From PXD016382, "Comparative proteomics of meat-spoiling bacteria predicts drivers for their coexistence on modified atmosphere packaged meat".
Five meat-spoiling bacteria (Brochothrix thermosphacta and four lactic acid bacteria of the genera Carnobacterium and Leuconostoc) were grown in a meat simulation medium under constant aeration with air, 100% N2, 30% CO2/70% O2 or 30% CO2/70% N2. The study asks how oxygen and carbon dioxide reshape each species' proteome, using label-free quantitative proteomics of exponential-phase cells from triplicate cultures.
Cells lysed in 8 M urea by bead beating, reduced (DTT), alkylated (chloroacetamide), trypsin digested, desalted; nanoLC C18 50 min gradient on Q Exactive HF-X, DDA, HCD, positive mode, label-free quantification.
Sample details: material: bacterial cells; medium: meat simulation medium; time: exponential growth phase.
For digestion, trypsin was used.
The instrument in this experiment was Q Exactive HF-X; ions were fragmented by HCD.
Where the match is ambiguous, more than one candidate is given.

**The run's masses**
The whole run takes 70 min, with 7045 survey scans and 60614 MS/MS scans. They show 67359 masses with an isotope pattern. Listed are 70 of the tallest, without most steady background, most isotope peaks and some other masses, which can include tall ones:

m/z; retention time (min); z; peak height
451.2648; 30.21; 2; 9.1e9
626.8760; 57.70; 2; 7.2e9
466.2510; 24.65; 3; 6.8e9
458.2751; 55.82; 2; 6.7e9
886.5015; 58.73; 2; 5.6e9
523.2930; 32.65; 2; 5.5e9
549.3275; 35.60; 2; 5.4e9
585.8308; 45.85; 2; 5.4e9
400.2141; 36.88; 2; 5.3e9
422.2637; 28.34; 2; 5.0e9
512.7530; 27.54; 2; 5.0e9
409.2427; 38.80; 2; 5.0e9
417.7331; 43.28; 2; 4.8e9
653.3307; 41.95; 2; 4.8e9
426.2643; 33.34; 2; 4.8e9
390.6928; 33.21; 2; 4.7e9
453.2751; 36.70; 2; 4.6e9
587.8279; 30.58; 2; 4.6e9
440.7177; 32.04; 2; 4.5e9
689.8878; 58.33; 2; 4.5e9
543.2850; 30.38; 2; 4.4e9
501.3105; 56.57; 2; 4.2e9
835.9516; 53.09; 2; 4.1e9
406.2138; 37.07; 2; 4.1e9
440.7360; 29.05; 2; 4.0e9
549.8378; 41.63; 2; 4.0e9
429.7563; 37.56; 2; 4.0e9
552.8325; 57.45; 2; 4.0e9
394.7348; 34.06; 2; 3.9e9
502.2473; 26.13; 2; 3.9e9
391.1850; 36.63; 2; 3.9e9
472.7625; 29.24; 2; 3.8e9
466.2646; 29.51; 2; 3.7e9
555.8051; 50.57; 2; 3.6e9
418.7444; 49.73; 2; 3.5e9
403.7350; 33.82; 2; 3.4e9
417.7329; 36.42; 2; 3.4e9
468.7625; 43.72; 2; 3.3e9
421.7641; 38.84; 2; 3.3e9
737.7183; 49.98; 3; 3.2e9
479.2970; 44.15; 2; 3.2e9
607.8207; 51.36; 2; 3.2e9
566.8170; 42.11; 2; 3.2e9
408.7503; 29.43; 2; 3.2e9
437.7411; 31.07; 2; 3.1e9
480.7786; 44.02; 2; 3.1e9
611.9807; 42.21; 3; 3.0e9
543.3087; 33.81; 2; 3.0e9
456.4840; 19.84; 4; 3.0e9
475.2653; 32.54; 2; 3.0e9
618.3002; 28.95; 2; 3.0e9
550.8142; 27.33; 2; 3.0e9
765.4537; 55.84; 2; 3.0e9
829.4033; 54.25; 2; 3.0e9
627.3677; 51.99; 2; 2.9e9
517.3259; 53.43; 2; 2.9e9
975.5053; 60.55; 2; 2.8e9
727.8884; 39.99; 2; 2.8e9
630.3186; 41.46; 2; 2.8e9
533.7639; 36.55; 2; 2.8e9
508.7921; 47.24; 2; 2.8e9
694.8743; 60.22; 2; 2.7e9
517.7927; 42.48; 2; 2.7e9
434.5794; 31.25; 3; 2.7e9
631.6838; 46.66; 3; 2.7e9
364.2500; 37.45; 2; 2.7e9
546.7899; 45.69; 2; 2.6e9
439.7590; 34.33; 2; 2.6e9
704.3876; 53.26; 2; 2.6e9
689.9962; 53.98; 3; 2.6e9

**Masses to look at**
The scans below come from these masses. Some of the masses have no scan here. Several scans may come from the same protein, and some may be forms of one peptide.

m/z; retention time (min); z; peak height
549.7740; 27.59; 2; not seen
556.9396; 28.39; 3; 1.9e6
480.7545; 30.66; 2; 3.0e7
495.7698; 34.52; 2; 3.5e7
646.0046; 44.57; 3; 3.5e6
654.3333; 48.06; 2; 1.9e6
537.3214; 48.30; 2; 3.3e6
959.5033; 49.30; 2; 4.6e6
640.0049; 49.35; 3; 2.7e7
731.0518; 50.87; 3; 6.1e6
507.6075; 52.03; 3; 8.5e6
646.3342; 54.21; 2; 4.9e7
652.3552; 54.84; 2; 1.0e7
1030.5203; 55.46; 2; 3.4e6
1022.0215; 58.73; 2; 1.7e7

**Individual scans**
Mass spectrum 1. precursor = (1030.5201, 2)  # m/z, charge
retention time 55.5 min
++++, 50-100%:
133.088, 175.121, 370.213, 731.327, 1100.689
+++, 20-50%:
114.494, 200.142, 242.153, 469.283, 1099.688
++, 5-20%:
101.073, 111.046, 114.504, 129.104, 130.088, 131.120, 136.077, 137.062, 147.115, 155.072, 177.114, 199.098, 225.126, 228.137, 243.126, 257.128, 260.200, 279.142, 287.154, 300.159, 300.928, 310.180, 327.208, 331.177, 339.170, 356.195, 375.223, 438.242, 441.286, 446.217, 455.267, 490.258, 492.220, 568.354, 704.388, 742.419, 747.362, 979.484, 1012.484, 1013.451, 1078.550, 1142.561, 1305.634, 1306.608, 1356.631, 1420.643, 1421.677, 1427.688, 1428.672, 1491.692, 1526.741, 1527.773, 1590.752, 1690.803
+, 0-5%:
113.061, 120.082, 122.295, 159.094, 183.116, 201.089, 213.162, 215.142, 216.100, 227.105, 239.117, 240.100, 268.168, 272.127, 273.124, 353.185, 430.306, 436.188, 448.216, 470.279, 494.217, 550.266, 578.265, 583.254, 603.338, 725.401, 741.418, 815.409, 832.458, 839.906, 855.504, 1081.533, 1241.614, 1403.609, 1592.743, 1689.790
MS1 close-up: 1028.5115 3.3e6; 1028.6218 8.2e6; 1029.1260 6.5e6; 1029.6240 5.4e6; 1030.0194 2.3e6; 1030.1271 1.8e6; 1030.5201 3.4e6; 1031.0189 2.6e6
Top hit: IQQVVADYYM[Oxidation]QTIDDLK with an M+1 precursor, almost certain
Source protein: Chromosomal replication initiator protein DnaA (dnaA, A0A9Q3SWS5)
Ions assigned: {"147.12": "y1", "260.20": "y2", "375.22": "y3", "490.26": "y4", "603.34": "y5", "704.39": "y6", "832.46": "y7", "979.48": "y8", "1142.56": "y9", "1305.63": "y10", "1420.64": "y11", "1491.69": "y12", "1590.75": "y13", "1689.79": "y14", "242.15": "b2", "370.21": "b3", "469.28": "b4", "568.35": "b5", "129.10": "y1-H2O", "130.09": "y1-NH3", "815.41": "y7-NH3", "1078.55": "y9-CH4SO", "1241.61": "y10-CH4SO", "1403.61": "y11-NH3", "1427.69": "y12-CH4SO", "225.13": "b2-NH3", "353.19": "b3-NH3", "441.29": "a4", "327.21": "int QVV", "356.20": "int QQV", "455.27": "int QQVV", "101.07": "immonium Q", "136.08": "immonium Y", "1690.80": "y14 iso1"}

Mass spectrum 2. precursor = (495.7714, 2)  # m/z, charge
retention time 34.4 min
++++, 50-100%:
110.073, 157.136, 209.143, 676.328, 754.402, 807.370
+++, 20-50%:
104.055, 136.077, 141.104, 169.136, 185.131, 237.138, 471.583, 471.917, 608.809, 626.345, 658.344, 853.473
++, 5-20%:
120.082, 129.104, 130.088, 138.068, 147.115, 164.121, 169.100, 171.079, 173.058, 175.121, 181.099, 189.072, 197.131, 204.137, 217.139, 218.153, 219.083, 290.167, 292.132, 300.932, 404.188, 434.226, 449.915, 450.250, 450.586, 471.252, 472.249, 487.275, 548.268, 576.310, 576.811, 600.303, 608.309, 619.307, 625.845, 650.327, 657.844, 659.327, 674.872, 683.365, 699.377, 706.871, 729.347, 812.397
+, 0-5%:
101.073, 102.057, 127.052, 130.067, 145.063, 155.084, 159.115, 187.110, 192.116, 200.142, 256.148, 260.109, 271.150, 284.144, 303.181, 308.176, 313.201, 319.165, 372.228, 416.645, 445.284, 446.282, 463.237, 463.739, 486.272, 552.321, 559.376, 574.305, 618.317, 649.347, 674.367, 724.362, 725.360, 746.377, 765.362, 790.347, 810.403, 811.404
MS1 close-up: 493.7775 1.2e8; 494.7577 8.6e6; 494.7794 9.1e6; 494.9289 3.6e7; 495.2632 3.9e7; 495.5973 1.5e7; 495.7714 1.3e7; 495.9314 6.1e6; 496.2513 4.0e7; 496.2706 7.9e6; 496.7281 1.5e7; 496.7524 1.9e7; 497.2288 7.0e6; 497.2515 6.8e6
Top hit: HVAMYLTR, almost certain
Source protein: Chromosomal replication initiator protein DnaA (dnaA, A0A9Q3SWS5)
Ions assigned: {"175.12": "y1", "552.32": "y4", "683.37": "y5", "754.40": "y6", "853.47": "y7", "237.14": "b2", "308.18": "b3", "372.23": "y3-NH3", "290.17": "b3-H2O", "209.14": "a2", "104.06": "immonium M", "110.07": "immonium H", "136.08": "immonium Y"}

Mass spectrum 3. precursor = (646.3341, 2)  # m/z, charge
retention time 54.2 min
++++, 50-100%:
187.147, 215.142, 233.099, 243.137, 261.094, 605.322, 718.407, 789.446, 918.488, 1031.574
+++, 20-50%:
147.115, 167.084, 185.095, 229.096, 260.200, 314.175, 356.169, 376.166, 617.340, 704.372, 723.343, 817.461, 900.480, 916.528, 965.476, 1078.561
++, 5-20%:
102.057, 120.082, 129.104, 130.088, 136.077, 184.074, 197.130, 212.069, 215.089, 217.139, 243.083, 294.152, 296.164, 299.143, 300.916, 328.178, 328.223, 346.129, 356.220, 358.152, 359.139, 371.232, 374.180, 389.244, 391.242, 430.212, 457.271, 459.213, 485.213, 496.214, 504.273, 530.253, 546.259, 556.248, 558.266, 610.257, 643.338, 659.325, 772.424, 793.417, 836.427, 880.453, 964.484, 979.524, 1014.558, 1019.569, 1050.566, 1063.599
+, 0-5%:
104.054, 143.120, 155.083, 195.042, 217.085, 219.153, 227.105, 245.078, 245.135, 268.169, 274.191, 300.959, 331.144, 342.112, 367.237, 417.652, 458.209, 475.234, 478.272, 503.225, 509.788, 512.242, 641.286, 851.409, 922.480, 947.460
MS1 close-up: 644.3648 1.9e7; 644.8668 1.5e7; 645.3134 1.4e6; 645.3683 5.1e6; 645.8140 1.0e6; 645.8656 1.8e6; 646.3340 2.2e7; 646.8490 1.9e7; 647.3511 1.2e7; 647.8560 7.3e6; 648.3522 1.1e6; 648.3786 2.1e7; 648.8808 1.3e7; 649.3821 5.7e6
Top hit: EMLEALTDEIK, almost certain
Source protein: Chromosomal replication initiator protein DnaA (dnaA, A0A9Q3SWS5)
Ions assigned: {"147.12": "y1", "260.20": "y2", "389.24": "y3", "504.27": "y4", "605.32": "y5", "718.41": "y6", "789.45": "y7", "918.49": "y8", "1031.57": "y9", "261.09": "b2", "374.18": "b3", "503.23": "b4", "129.10": "y1-H2O", "130.09": "y1-NH3", "371.23": "y3-H2O", "772.42": "y7-NH3", "900.48": "y8-H2O", "243.08": "b2-H2O", "356.17": "b3-H2O", "485.21": "b4-H2O", "556.25": "b5-H2O", "102.06": "a1", "233.10": "a2", "217.09": "int TD", "217.14": "int ML-CO", "243.14": "int LE", "245.08": "int DE", "245.14": "int ML", "296.16": "int LEA-H2O", "314.18": "int LEA", "346.13": "int TDE", "459.21": "int LTDE", "104.05": "immonium M"}
Looks chimeric with: TLLEILNSDM[Oxidation]K (2+, m/z 646.85): b2 215.14, y2 294.15, b4 457.27, y4 496.21, y5 610.26, y6 723.34, y7 836.43, y8 965.48, y9 1078.56

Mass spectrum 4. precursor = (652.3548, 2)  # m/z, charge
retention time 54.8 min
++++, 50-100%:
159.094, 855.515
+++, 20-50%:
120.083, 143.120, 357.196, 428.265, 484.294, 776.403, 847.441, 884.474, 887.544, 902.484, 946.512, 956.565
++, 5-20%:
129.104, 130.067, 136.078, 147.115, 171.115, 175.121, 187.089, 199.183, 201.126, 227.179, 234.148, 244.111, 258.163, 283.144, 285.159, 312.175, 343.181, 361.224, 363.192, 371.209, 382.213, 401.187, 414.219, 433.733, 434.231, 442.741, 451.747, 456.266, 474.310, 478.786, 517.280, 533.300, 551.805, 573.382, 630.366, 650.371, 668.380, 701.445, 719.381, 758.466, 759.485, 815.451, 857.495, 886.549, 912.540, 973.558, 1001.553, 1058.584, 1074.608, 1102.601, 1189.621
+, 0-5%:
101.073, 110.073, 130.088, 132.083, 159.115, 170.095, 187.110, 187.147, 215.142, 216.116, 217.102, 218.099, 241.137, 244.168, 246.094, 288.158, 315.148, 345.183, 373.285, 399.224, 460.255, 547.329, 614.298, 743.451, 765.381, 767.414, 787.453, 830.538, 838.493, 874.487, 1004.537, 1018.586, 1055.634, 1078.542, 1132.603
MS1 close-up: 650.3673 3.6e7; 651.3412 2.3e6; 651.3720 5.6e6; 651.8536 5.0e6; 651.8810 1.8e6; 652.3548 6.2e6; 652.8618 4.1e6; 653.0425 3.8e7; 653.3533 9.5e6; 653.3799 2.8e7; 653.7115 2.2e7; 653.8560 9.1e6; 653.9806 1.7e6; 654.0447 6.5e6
Top hit: IGWVAGWVAESK with an M+1 precursor, almost certain
Source protein: N-acetylmuramoyl-L-alanine amidase (C122C_0624, A0ABN1Q6R9)
Ions assigned: {"147.12": "y1", "234.15": "y2", "363.19": "y3", "434.23": "y4", "533.30": "y5", "719.38": "y6", "776.40": "y7", "847.44": "y8", "946.51": "y9", "1132.60": "y10", "1189.62": "y11", "171.12": "b2", "357.20": "b3", "456.27": "b4", "129.10": "y1-H2O", "130.09": "y1-NH3", "345.18": "y3-H2O", "143.12": "a2", "315.15": "int AGW", "343.18": "int GWV", "414.22": "int GWVA", "159.09": "immonium W"}

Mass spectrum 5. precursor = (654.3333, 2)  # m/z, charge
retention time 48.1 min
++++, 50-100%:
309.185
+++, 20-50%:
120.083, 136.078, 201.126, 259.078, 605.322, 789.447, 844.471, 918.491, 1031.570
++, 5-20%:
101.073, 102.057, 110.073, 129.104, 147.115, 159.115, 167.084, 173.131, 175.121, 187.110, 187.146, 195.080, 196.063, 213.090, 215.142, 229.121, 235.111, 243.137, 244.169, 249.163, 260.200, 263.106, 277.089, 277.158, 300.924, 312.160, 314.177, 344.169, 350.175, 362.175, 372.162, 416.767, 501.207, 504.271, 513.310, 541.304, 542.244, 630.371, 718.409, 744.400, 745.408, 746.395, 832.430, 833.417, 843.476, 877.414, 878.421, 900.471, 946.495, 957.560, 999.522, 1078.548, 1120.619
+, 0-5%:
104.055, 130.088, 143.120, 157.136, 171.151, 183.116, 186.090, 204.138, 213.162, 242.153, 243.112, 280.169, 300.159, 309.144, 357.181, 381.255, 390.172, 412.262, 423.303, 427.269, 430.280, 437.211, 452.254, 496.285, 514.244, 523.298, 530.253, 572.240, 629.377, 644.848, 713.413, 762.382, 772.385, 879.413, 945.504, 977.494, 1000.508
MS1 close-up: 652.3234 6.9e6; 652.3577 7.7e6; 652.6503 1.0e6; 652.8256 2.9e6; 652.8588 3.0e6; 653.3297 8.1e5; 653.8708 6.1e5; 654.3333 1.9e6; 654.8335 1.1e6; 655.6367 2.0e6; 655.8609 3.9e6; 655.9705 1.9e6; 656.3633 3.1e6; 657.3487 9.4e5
Compared with scan 3, the neutral mass is about 16.00 Da heavier. Shared peaks include that scan's y1, y2, y4, y5, y6, y7, y8 and y9. Shifted by that mass: that scan's b2 to 277.09, b3 to 390.17.
Top hit: EM[Oxidation]LEALTDEIK, almost certain
Source protein: Chromosomal replication initiator protein DnaA (dnaA, A0A9Q3SWS5)
Ions assigned: {"147.12": "y1", "260.20": "y2", "504.27": "y4", "605.32": "y5", "718.41": "y6", "789.45": "y7", "918.49": "y8", "1031.57": "y9", "277.09": "b2", "390.17": "b3", "129.10": "y1-H2O", "130.09": "y1-NH3", "900.47": "y8-H2O", "213.09": "b2-CH4SO", "259.08": "b2-H2O", "372.16": "b3-H2O", "501.21": "b4-H2O", "572.24": "b5-H2O", "102.06": "a1", "362.18": "a3", "314.18": "int LEA", "104.06": "immonium M"}

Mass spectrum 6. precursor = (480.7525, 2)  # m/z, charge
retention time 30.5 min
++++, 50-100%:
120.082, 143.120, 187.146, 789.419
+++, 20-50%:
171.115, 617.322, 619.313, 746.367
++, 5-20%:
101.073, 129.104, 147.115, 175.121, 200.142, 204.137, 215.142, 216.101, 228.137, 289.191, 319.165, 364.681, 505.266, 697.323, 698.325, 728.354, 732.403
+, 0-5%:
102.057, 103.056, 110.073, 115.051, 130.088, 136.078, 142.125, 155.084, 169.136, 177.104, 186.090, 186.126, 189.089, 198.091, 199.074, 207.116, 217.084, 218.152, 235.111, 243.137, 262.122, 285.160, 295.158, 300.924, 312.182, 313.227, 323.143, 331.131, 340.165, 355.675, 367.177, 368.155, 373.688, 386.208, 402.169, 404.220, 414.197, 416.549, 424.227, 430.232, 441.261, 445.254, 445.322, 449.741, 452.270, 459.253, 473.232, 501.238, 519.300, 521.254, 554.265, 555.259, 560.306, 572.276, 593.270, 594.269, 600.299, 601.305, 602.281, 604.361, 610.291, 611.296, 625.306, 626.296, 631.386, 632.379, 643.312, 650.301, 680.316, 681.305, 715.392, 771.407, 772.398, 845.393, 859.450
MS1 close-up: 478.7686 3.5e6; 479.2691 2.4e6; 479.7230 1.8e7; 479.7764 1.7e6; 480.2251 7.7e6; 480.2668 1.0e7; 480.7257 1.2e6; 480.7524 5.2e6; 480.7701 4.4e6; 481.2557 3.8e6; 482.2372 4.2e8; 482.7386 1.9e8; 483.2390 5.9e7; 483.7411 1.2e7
Top hit: TLEGTFHR, highly likely
Source protein: Chromosomal replication initiator protein DnaA (dnaA, A0A9Q3SWS5)
Ions assigned: {"175.12": "y1", "312.18": "y2", "459.25": "y3", "560.31": "y4", "617.32": "y5", "746.37": "y6", "373.69": "y6++", "859.45": "y7", "430.23": "y7++", "215.14": "b2", "295.16": "y2-NH3", "600.30": "y5-NH3", "728.35": "y6-H2O", "364.68": "y6-H2O++", "187.15": "a2", "102.06": "immonium E", "110.07": "immonium H", "120.08": "immonium F"}
Looks chimeric with: GGFSQYDGK (2+, m/z 479.72): b2 115.05, y1 147.12, y2 204.14, b3 262.12, y3 319.17, y5 610.29, y6 697.32

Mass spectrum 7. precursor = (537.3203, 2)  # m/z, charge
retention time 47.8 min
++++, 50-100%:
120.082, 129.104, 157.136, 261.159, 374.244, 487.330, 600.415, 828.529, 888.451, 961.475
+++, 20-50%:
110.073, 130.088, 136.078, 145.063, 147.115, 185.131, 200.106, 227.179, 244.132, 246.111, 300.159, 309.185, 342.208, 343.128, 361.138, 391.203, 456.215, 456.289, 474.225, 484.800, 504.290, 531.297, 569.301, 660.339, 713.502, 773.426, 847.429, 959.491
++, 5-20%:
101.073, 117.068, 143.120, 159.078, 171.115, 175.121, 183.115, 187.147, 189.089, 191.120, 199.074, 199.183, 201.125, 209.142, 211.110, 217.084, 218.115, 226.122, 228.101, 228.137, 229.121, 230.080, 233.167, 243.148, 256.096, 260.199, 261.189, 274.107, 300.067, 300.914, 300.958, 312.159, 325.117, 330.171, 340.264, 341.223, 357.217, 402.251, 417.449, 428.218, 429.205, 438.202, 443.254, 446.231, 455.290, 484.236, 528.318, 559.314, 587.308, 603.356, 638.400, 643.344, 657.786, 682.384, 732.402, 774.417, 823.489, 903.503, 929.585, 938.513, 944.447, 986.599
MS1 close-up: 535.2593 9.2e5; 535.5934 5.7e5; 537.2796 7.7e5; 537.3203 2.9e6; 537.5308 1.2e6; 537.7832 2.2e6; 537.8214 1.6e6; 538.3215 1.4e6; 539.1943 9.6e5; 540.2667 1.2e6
Top hit: SGTDLIILNK, almost certain
Source protein: N-acetylmuramoyl-L-alanine amidase (C122C_0624, A0ABN1Q6R9)
Ions assigned: {"147.12": "y1", "261.16": "y2", "374.24": "y3", "487.33": "y4", "600.42": "y5", "713.50": "y6", "828.53": "y7", "929.59": "y8", "986.60": "y9", "145.06": "b2", "246.11": "b3", "361.14": "b4", "474.23": "b5", "587.31": "b6", "129.10": "y1-H2O", "130.09": "y1-NH3", "243.15": "y2-H2O", "244.13": "y2-NH3", "357.22": "y3-NH3", "456.29": "y8-H2O++", "484.80": "y9-H2O++", "228.10": "b3-H2O", "343.13": "b4-H2O", "456.22": "b5-H2O", "569.30": "b6-H2O", "682.38": "b7-H2O", "117.07": "a2", "218.12": "a3", "446.23": "a5", "559.31": "a6", "528.32": "p-H2O++", "159.08": "int GT", "189.09": "int TD-CO", "199.07": "int TD-H2O", "199.18": "int LI-CO", "201.13": "int DL-CO", "217.08": "int TD", "227.18": "int LI", "228.14": "int LN", "229.12": "int DL", "256.10": "int GTD-H2O", "274.11": "int GTD", "312.16": "int TDL-H2O", "330.17": "int TDL", "340.26": "int LII", "341.22": "int ILN", "342.21": "int DLI", "443.25": "int TDLI", "455.29": "int DLII"}

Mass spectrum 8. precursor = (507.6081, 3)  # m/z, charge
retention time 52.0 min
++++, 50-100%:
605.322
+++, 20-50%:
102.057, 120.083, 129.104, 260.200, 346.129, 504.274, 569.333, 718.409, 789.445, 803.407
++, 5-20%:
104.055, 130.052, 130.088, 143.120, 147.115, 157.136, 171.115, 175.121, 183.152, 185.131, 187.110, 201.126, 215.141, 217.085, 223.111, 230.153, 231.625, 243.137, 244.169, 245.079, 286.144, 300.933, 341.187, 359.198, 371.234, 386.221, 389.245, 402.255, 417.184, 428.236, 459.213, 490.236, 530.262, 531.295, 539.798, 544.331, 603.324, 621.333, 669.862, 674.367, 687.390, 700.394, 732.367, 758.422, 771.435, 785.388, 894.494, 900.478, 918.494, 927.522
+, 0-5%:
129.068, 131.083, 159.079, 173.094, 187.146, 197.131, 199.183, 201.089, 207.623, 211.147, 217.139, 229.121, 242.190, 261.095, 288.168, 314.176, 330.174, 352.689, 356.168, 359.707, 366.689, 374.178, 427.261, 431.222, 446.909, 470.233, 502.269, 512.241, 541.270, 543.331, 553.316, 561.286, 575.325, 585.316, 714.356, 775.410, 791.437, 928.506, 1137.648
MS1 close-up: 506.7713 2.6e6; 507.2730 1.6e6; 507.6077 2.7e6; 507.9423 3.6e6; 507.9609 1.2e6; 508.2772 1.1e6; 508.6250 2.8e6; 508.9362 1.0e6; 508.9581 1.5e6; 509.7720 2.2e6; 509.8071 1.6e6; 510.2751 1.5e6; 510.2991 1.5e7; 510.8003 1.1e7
Against scan 3, this peptide measures about 229.15 Da heavier. The peaks in common include that scan's y1, y2, y3, y4, y5, y6, y7 and y8. Shifted by that mass: that scan's b2 to 490.24 (b4 here), b3 to 603.32 (b5 here), b4 to 732.37 (b6 here).
Top hit: TKEMLEALTDEIK, almost certain
Source protein: Chromosomal replication initiator protein DnaA (dnaA, A0A9Q3SWS5)
Ions assigned: {"147.12": "y1", "260.20": "y2", "389.25": "y3", "504.27": "y4", "605.32": "y5", "718.41": "y6", "359.71": "y6++", "789.45": "y7", "918.49": "y8", "431.22": "y11+++", "230.15": "b2", "359.20": "b3", "490.24": "b4", "603.32": "b5", "732.37": "b6", "366.69": "b6++", "803.41": "b7", "129.10": "y1-H2O", "130.09": "y1-NH3", "242.19": "y2-H2O", "371.23": "y3-H2O", "700.39": "y6-H2O", "771.44": "y7-H2O", "386.22": "y7-H2O++", "900.48": "y8-H2O", "341.19": "b3-H2O", "585.32": "b5-H2O", "714.36": "b6-H2O", "775.41": "a7", "157.14": "int AL-CO", "173.09": "int EA-CO", "185.13": "int AL", "187.15": "int LT-CO", "197.13": "int LT-H2O", "201.09": "int EA", "215.14": "int LT", "217.09": "int TD", "243.14": "int LE", "245.08": "int DE", "261.10": "int EM", "314.18": "int LEA", "346.13": "int TDE", "356.17": "int EML-H2O", "374.18": "int EML", "427.26": "int LEAL", "459.21": "int LTDE", "102.06": "immonium E", "104.06": "immonium M"}

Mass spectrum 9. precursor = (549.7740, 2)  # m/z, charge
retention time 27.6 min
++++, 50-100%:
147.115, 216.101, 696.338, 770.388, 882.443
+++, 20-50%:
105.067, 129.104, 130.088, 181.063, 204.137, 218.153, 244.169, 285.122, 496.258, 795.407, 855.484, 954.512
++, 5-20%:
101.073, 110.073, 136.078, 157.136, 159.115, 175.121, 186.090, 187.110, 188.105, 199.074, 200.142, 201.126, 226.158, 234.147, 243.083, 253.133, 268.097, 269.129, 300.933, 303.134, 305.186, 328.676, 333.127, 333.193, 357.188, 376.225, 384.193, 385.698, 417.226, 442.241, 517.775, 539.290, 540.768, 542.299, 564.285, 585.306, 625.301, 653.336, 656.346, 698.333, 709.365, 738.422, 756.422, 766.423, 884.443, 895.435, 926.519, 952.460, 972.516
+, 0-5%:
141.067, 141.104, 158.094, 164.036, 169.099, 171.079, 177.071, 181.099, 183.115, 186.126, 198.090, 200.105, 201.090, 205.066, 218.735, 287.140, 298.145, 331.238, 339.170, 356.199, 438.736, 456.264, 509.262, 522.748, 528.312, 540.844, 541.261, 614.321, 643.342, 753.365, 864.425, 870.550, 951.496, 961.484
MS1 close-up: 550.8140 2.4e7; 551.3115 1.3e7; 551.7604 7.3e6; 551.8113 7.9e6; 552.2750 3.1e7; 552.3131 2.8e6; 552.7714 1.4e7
Top hit: unknown

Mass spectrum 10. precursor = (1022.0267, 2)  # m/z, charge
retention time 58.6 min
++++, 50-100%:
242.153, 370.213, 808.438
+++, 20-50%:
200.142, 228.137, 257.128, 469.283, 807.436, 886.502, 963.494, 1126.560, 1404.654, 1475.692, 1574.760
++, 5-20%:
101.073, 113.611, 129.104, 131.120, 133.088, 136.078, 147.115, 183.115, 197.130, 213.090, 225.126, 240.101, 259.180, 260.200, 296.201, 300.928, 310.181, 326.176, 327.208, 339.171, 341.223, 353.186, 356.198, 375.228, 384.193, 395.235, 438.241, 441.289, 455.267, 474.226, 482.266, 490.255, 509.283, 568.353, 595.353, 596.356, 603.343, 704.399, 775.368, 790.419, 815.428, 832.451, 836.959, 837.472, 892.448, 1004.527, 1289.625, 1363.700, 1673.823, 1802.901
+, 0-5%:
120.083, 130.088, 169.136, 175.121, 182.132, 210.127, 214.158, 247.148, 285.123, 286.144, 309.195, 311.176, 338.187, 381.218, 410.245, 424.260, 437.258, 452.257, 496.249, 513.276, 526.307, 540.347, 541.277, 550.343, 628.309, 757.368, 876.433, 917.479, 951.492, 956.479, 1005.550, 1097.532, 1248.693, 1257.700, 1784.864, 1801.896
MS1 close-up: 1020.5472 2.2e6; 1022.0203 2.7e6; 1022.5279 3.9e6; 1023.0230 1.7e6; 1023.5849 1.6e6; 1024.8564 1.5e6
Top hit: IQQVVADYYMQTIDDLK, almost certain
Source protein: Chromosomal replication initiator protein DnaA (dnaA, A0A9Q3SWS5)
Ions assigned: {"147.12": "y1", "260.20": "y2", "375.23": "y3", "490.26": "y4", "603.34": "y5", "832.45": "y7", "963.49": "y8", "1126.56": "y9", "1289.63": "y10", "1404.65": "y11", "1475.69": "y12", "1574.76": "y13", "1673.82": "y14", "1801.90": "y15", "242.15": "b2", "370.21": "b3", "469.28": "b4", "568.35": "b5", "917.48": "b8", "129.10": "y1-H2O", "130.09": "y1-NH3", "815.43": "y7-NH3", "1784.86": "y15-NH3", "892.45": "y15-H2O++", "956.48": "y16-H2O++", "225.13": "b2-NH3", "353.19": "b3-NH3", "452.26": "b4-NH3", "550.34": "b5-H2O", "214.16": "a2", "441.29": "a4", "200.14": "int QV-CO", "228.14": "int QV", "257.13": "int QQ", "286.14": "int VAD", "327.21": "int QVV", "356.20": "int QQV", "455.27": "int QQVV", "101.07": "immonium Q", "136.08": "immonium Y", "1802.90": "y15 iso1"}

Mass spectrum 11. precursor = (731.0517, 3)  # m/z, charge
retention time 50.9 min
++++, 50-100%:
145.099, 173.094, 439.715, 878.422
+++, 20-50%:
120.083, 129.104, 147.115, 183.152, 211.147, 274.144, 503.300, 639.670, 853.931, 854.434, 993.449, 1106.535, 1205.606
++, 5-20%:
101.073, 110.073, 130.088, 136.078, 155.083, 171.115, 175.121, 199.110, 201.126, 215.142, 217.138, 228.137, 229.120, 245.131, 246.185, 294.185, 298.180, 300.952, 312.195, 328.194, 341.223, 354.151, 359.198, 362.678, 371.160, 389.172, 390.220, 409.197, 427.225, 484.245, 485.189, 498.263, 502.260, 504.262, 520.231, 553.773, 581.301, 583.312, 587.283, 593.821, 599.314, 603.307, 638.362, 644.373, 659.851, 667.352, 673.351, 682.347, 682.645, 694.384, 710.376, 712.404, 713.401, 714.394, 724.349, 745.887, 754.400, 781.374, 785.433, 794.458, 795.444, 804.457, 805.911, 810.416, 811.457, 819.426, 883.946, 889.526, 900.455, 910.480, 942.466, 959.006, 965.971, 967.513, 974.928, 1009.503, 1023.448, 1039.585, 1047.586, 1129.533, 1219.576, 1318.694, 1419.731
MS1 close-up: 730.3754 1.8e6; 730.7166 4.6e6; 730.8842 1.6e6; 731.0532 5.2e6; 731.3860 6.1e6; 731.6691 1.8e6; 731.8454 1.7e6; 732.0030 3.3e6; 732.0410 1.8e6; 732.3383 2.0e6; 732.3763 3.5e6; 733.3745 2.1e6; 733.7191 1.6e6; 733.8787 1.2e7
Top hit: TATPISEATIVLDPGHGGNPDK with an M+1 precursor, almost certain
Source protein: N-acetylmuramoyl-L-alanine amidase (C122C_0624, A0ABN1Q6R9)
Ions assigned: {"147.12": "y1", "359.20": "y3", "587.28": "y6", "724.35": "y7", "362.68": "y7++", "781.37": "y8", "878.42": "y9", "439.72": "y9++", "993.45": "y10", "1106.54": "y11", "553.77": "y11++", "1205.61": "y12", "603.31": "y12++", "1318.69": "y13", "659.85": "y13++", "1419.73": "y14", "710.38": "y14++", "745.89": "y15++", "810.42": "y16++", "853.93": "y17++", "910.48": "y18++", "959.01": "y19++", "639.67": "y19+++", "673.35": "y20+++", "173.09": "b2", "274.14": "b3", "129.10": "y1-H2O", "130.09": "y1-NH3", "155.08": "b2-H2O", "682.35": "b7-H2O", "854.43": "b9-H2O", "967.51": "b10-H2O", "145.10": "a2", "171.12": "int TP-CO", "183.15": "int PI-CO", "199.11": "int TP", "201.13": "int IS", "211.15": "int PI", "215.14": "int TI", "229.12": "int LD", "294.19": "int TPI-H2O", "298.18": "int PIS", "312.20": "int TPI", "328.19": "int VLD", "389.17": "int SEAT", "427.23": "int PISE", "498.26": "int PISEA", "520.23": "int PGHGGN", "599.31": "int PISEAT", "110.07": "immonium H"}

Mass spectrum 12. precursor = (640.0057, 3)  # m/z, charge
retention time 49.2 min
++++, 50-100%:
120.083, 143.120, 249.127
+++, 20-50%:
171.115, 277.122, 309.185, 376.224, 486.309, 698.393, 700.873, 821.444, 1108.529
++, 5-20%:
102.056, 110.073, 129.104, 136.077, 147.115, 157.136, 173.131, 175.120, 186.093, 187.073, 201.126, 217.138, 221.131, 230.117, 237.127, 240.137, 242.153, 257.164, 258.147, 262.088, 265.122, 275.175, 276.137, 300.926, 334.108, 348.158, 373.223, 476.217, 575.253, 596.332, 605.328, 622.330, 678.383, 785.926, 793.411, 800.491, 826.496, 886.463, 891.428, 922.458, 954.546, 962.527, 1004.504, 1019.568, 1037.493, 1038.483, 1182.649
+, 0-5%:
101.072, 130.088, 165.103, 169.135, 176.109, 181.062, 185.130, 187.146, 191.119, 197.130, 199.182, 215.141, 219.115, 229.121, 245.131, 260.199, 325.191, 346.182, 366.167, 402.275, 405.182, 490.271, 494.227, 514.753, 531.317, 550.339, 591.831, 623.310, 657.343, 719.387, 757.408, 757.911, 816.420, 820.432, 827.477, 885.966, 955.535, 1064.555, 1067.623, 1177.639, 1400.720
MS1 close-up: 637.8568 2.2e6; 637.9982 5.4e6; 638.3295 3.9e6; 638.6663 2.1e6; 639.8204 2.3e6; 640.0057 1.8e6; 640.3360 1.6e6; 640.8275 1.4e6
Top hit: FEAGISMDIQKPDLPTR, almost certain
Source protein: Chromosomal replication initiator protein DnaA (dnaA, A0A9Q3SWS5)
Ions assigned: {"175.12": "y1", "373.22": "y3", "486.31": "y4", "698.39": "y6", "826.50": "y7", "954.55": "y8", "1067.62": "y9", "1182.65": "y10", "591.83": "y10++", "1400.72": "y12", "700.87": "y12++", "757.41": "y13++", "785.93": "y14++", "821.44": "y15++", "885.97": "y16++", "277.12": "b2", "348.16": "b3", "405.18": "b4", "249.13": "a2", "240.14": "int GIS-H2O", "242.15": "int AGI", "258.15": "int GIS", "334.11": "int SMD", "101.07": "immonium Q", "102.06": "immonium E", "120.08": "immonium F", "757.91": "y13++ iso1", "886.46": "y16++ iso1"}

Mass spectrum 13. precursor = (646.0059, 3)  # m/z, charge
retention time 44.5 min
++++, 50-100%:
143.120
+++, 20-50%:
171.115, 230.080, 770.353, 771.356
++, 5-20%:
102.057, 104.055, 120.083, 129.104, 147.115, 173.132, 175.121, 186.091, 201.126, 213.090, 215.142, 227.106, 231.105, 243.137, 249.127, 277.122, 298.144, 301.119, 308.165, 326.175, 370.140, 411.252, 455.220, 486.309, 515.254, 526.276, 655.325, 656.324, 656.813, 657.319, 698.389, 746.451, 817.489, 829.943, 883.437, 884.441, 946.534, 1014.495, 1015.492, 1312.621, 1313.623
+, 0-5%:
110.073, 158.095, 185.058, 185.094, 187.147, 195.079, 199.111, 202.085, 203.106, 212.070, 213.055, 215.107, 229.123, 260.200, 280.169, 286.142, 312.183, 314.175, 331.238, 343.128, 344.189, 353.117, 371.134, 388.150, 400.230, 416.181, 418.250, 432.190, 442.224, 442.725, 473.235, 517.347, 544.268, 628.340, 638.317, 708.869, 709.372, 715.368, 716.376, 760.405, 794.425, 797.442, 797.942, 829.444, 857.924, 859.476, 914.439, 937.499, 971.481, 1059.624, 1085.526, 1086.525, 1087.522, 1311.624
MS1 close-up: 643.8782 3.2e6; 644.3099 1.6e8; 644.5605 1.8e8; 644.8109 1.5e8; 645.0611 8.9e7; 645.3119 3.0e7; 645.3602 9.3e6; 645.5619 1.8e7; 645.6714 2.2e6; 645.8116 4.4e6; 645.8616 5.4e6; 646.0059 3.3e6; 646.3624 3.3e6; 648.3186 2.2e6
Top hit: FEAGISM[Oxidation]DIQKPDLPTR with an M+2 precursor, about even
Source protein: Chromosomal replication initiator protein DnaA (dnaA, A0A9Q3SWS5), if the peptide is right
Ions assigned: {"175.12": "y1", "486.31": "y4", "698.39": "y6", "708.87": "y12++", "829.44": "y15++", "277.12": "b2", "158.10": "y1-NH3", "797.44": "y15-CH4SO++", "249.13": "a2", "102.06": "immonium E", "104.06": "immonium M", "120.08": "immonium F", "709.37": "y12++ iso1", "797.94": "y15-CH4SO++ iso1", "829.94": "y15++ iso1"}

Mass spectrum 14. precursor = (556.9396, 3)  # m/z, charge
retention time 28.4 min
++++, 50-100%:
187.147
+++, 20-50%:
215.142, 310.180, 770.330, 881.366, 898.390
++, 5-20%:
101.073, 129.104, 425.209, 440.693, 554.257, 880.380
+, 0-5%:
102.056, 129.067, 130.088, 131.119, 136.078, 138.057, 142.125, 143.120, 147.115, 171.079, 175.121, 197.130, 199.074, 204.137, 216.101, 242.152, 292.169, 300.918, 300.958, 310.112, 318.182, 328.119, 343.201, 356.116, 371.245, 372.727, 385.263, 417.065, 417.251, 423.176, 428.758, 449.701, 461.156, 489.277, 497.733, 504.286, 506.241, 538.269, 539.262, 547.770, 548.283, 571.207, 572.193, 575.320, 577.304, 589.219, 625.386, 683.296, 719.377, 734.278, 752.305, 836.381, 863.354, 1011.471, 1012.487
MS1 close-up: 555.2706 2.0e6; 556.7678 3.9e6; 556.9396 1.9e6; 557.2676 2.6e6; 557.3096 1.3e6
Top hit: KYDGLSGDNGSASVNGK, highly likely
Source protein: N-acetylmuramoyl-L-alanine amidase (C122C_0624, A0ABN1Q6R9)
Ions assigned: {"147.12": "y1", "204.14": "y2", "318.18": "y3", "417.25": "y4", "504.29": "y5", "575.32": "y6", "719.38": "y8", "292.17": "b2", "577.30": "b5", "836.38": "b8", "129.10": "y1-H2O", "130.09": "y1-NH3", "136.08": "immonium Y"}
Looks chimeric with: TLQSEEDYK (2+, m/z 556.77): b2 215.14, y2 310.18, b3 343.20, y3 425.21, y5 683.30, y6 770.33, y7 898.39, y8 1011.47

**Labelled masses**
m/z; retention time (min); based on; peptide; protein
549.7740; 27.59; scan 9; unknown; -
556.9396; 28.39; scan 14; KYDGLSGDNGSASVNGK; N-acetylmuramoyl-L-alanine amidase (A0ABN1Q6R9)
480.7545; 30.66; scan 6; TLEGTFHR; dnaA
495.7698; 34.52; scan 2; HVAMYLTR; dnaA
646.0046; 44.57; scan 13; FEAGISM[Oxidation]DIQKPDLPTR with an M+2 precursor (uncertain); dnaA, if the peptide is right
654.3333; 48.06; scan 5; EM[Oxidation]LEALTDEIK; dnaA
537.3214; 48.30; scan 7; SGTDLIILNK; N-acetylmuramoyl-L-alanine amidase (A0ABN1Q6R9)
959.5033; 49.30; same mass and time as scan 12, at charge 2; FEAGISMDIQKPDLPTR; dnaA
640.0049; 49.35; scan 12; FEAGISMDIQKPDLPTR; dnaA
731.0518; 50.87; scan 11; TATPISEATIVLDPGHGGNPDK with an M+1 precursor; N-acetylmuramoyl-L-alanine amidase (A0ABN1Q6R9)
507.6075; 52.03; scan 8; TKEMLEALTDEIK; dnaA
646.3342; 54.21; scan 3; EMLEALTDEIK; dnaA
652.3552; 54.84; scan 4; IGWVAGWVAESK with an M+1 precursor; N-acetylmuramoyl-L-alanine amidase (A0ABN1Q6R9)
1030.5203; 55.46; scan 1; IQQVVADYYM[Oxidation]QTIDDLK with an M+1 precursor; dnaA
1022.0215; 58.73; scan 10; IQQVVADYYMQTIDDLK; dnaA

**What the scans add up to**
- Scans 1, 2, 3, 5, 6, 8, 10 and 12: 6 peptides of Chromosomal replication initiator protein DnaA (dnaA, A0A9Q3SWS5). These scans cover residues 265-281, 314-321, 358-374, 387-394 and 433-445 of its 448 residues. Scan 13 may belong here too.
- Scans 4, 7, 11 and 14: 4 peptides of N-acetylmuramoyl-L-alanine amidase (C122C_0624, A0ABN1Q6R9). These scans cover residues 61-70, 85-96 and 100-138 of its 300 residues.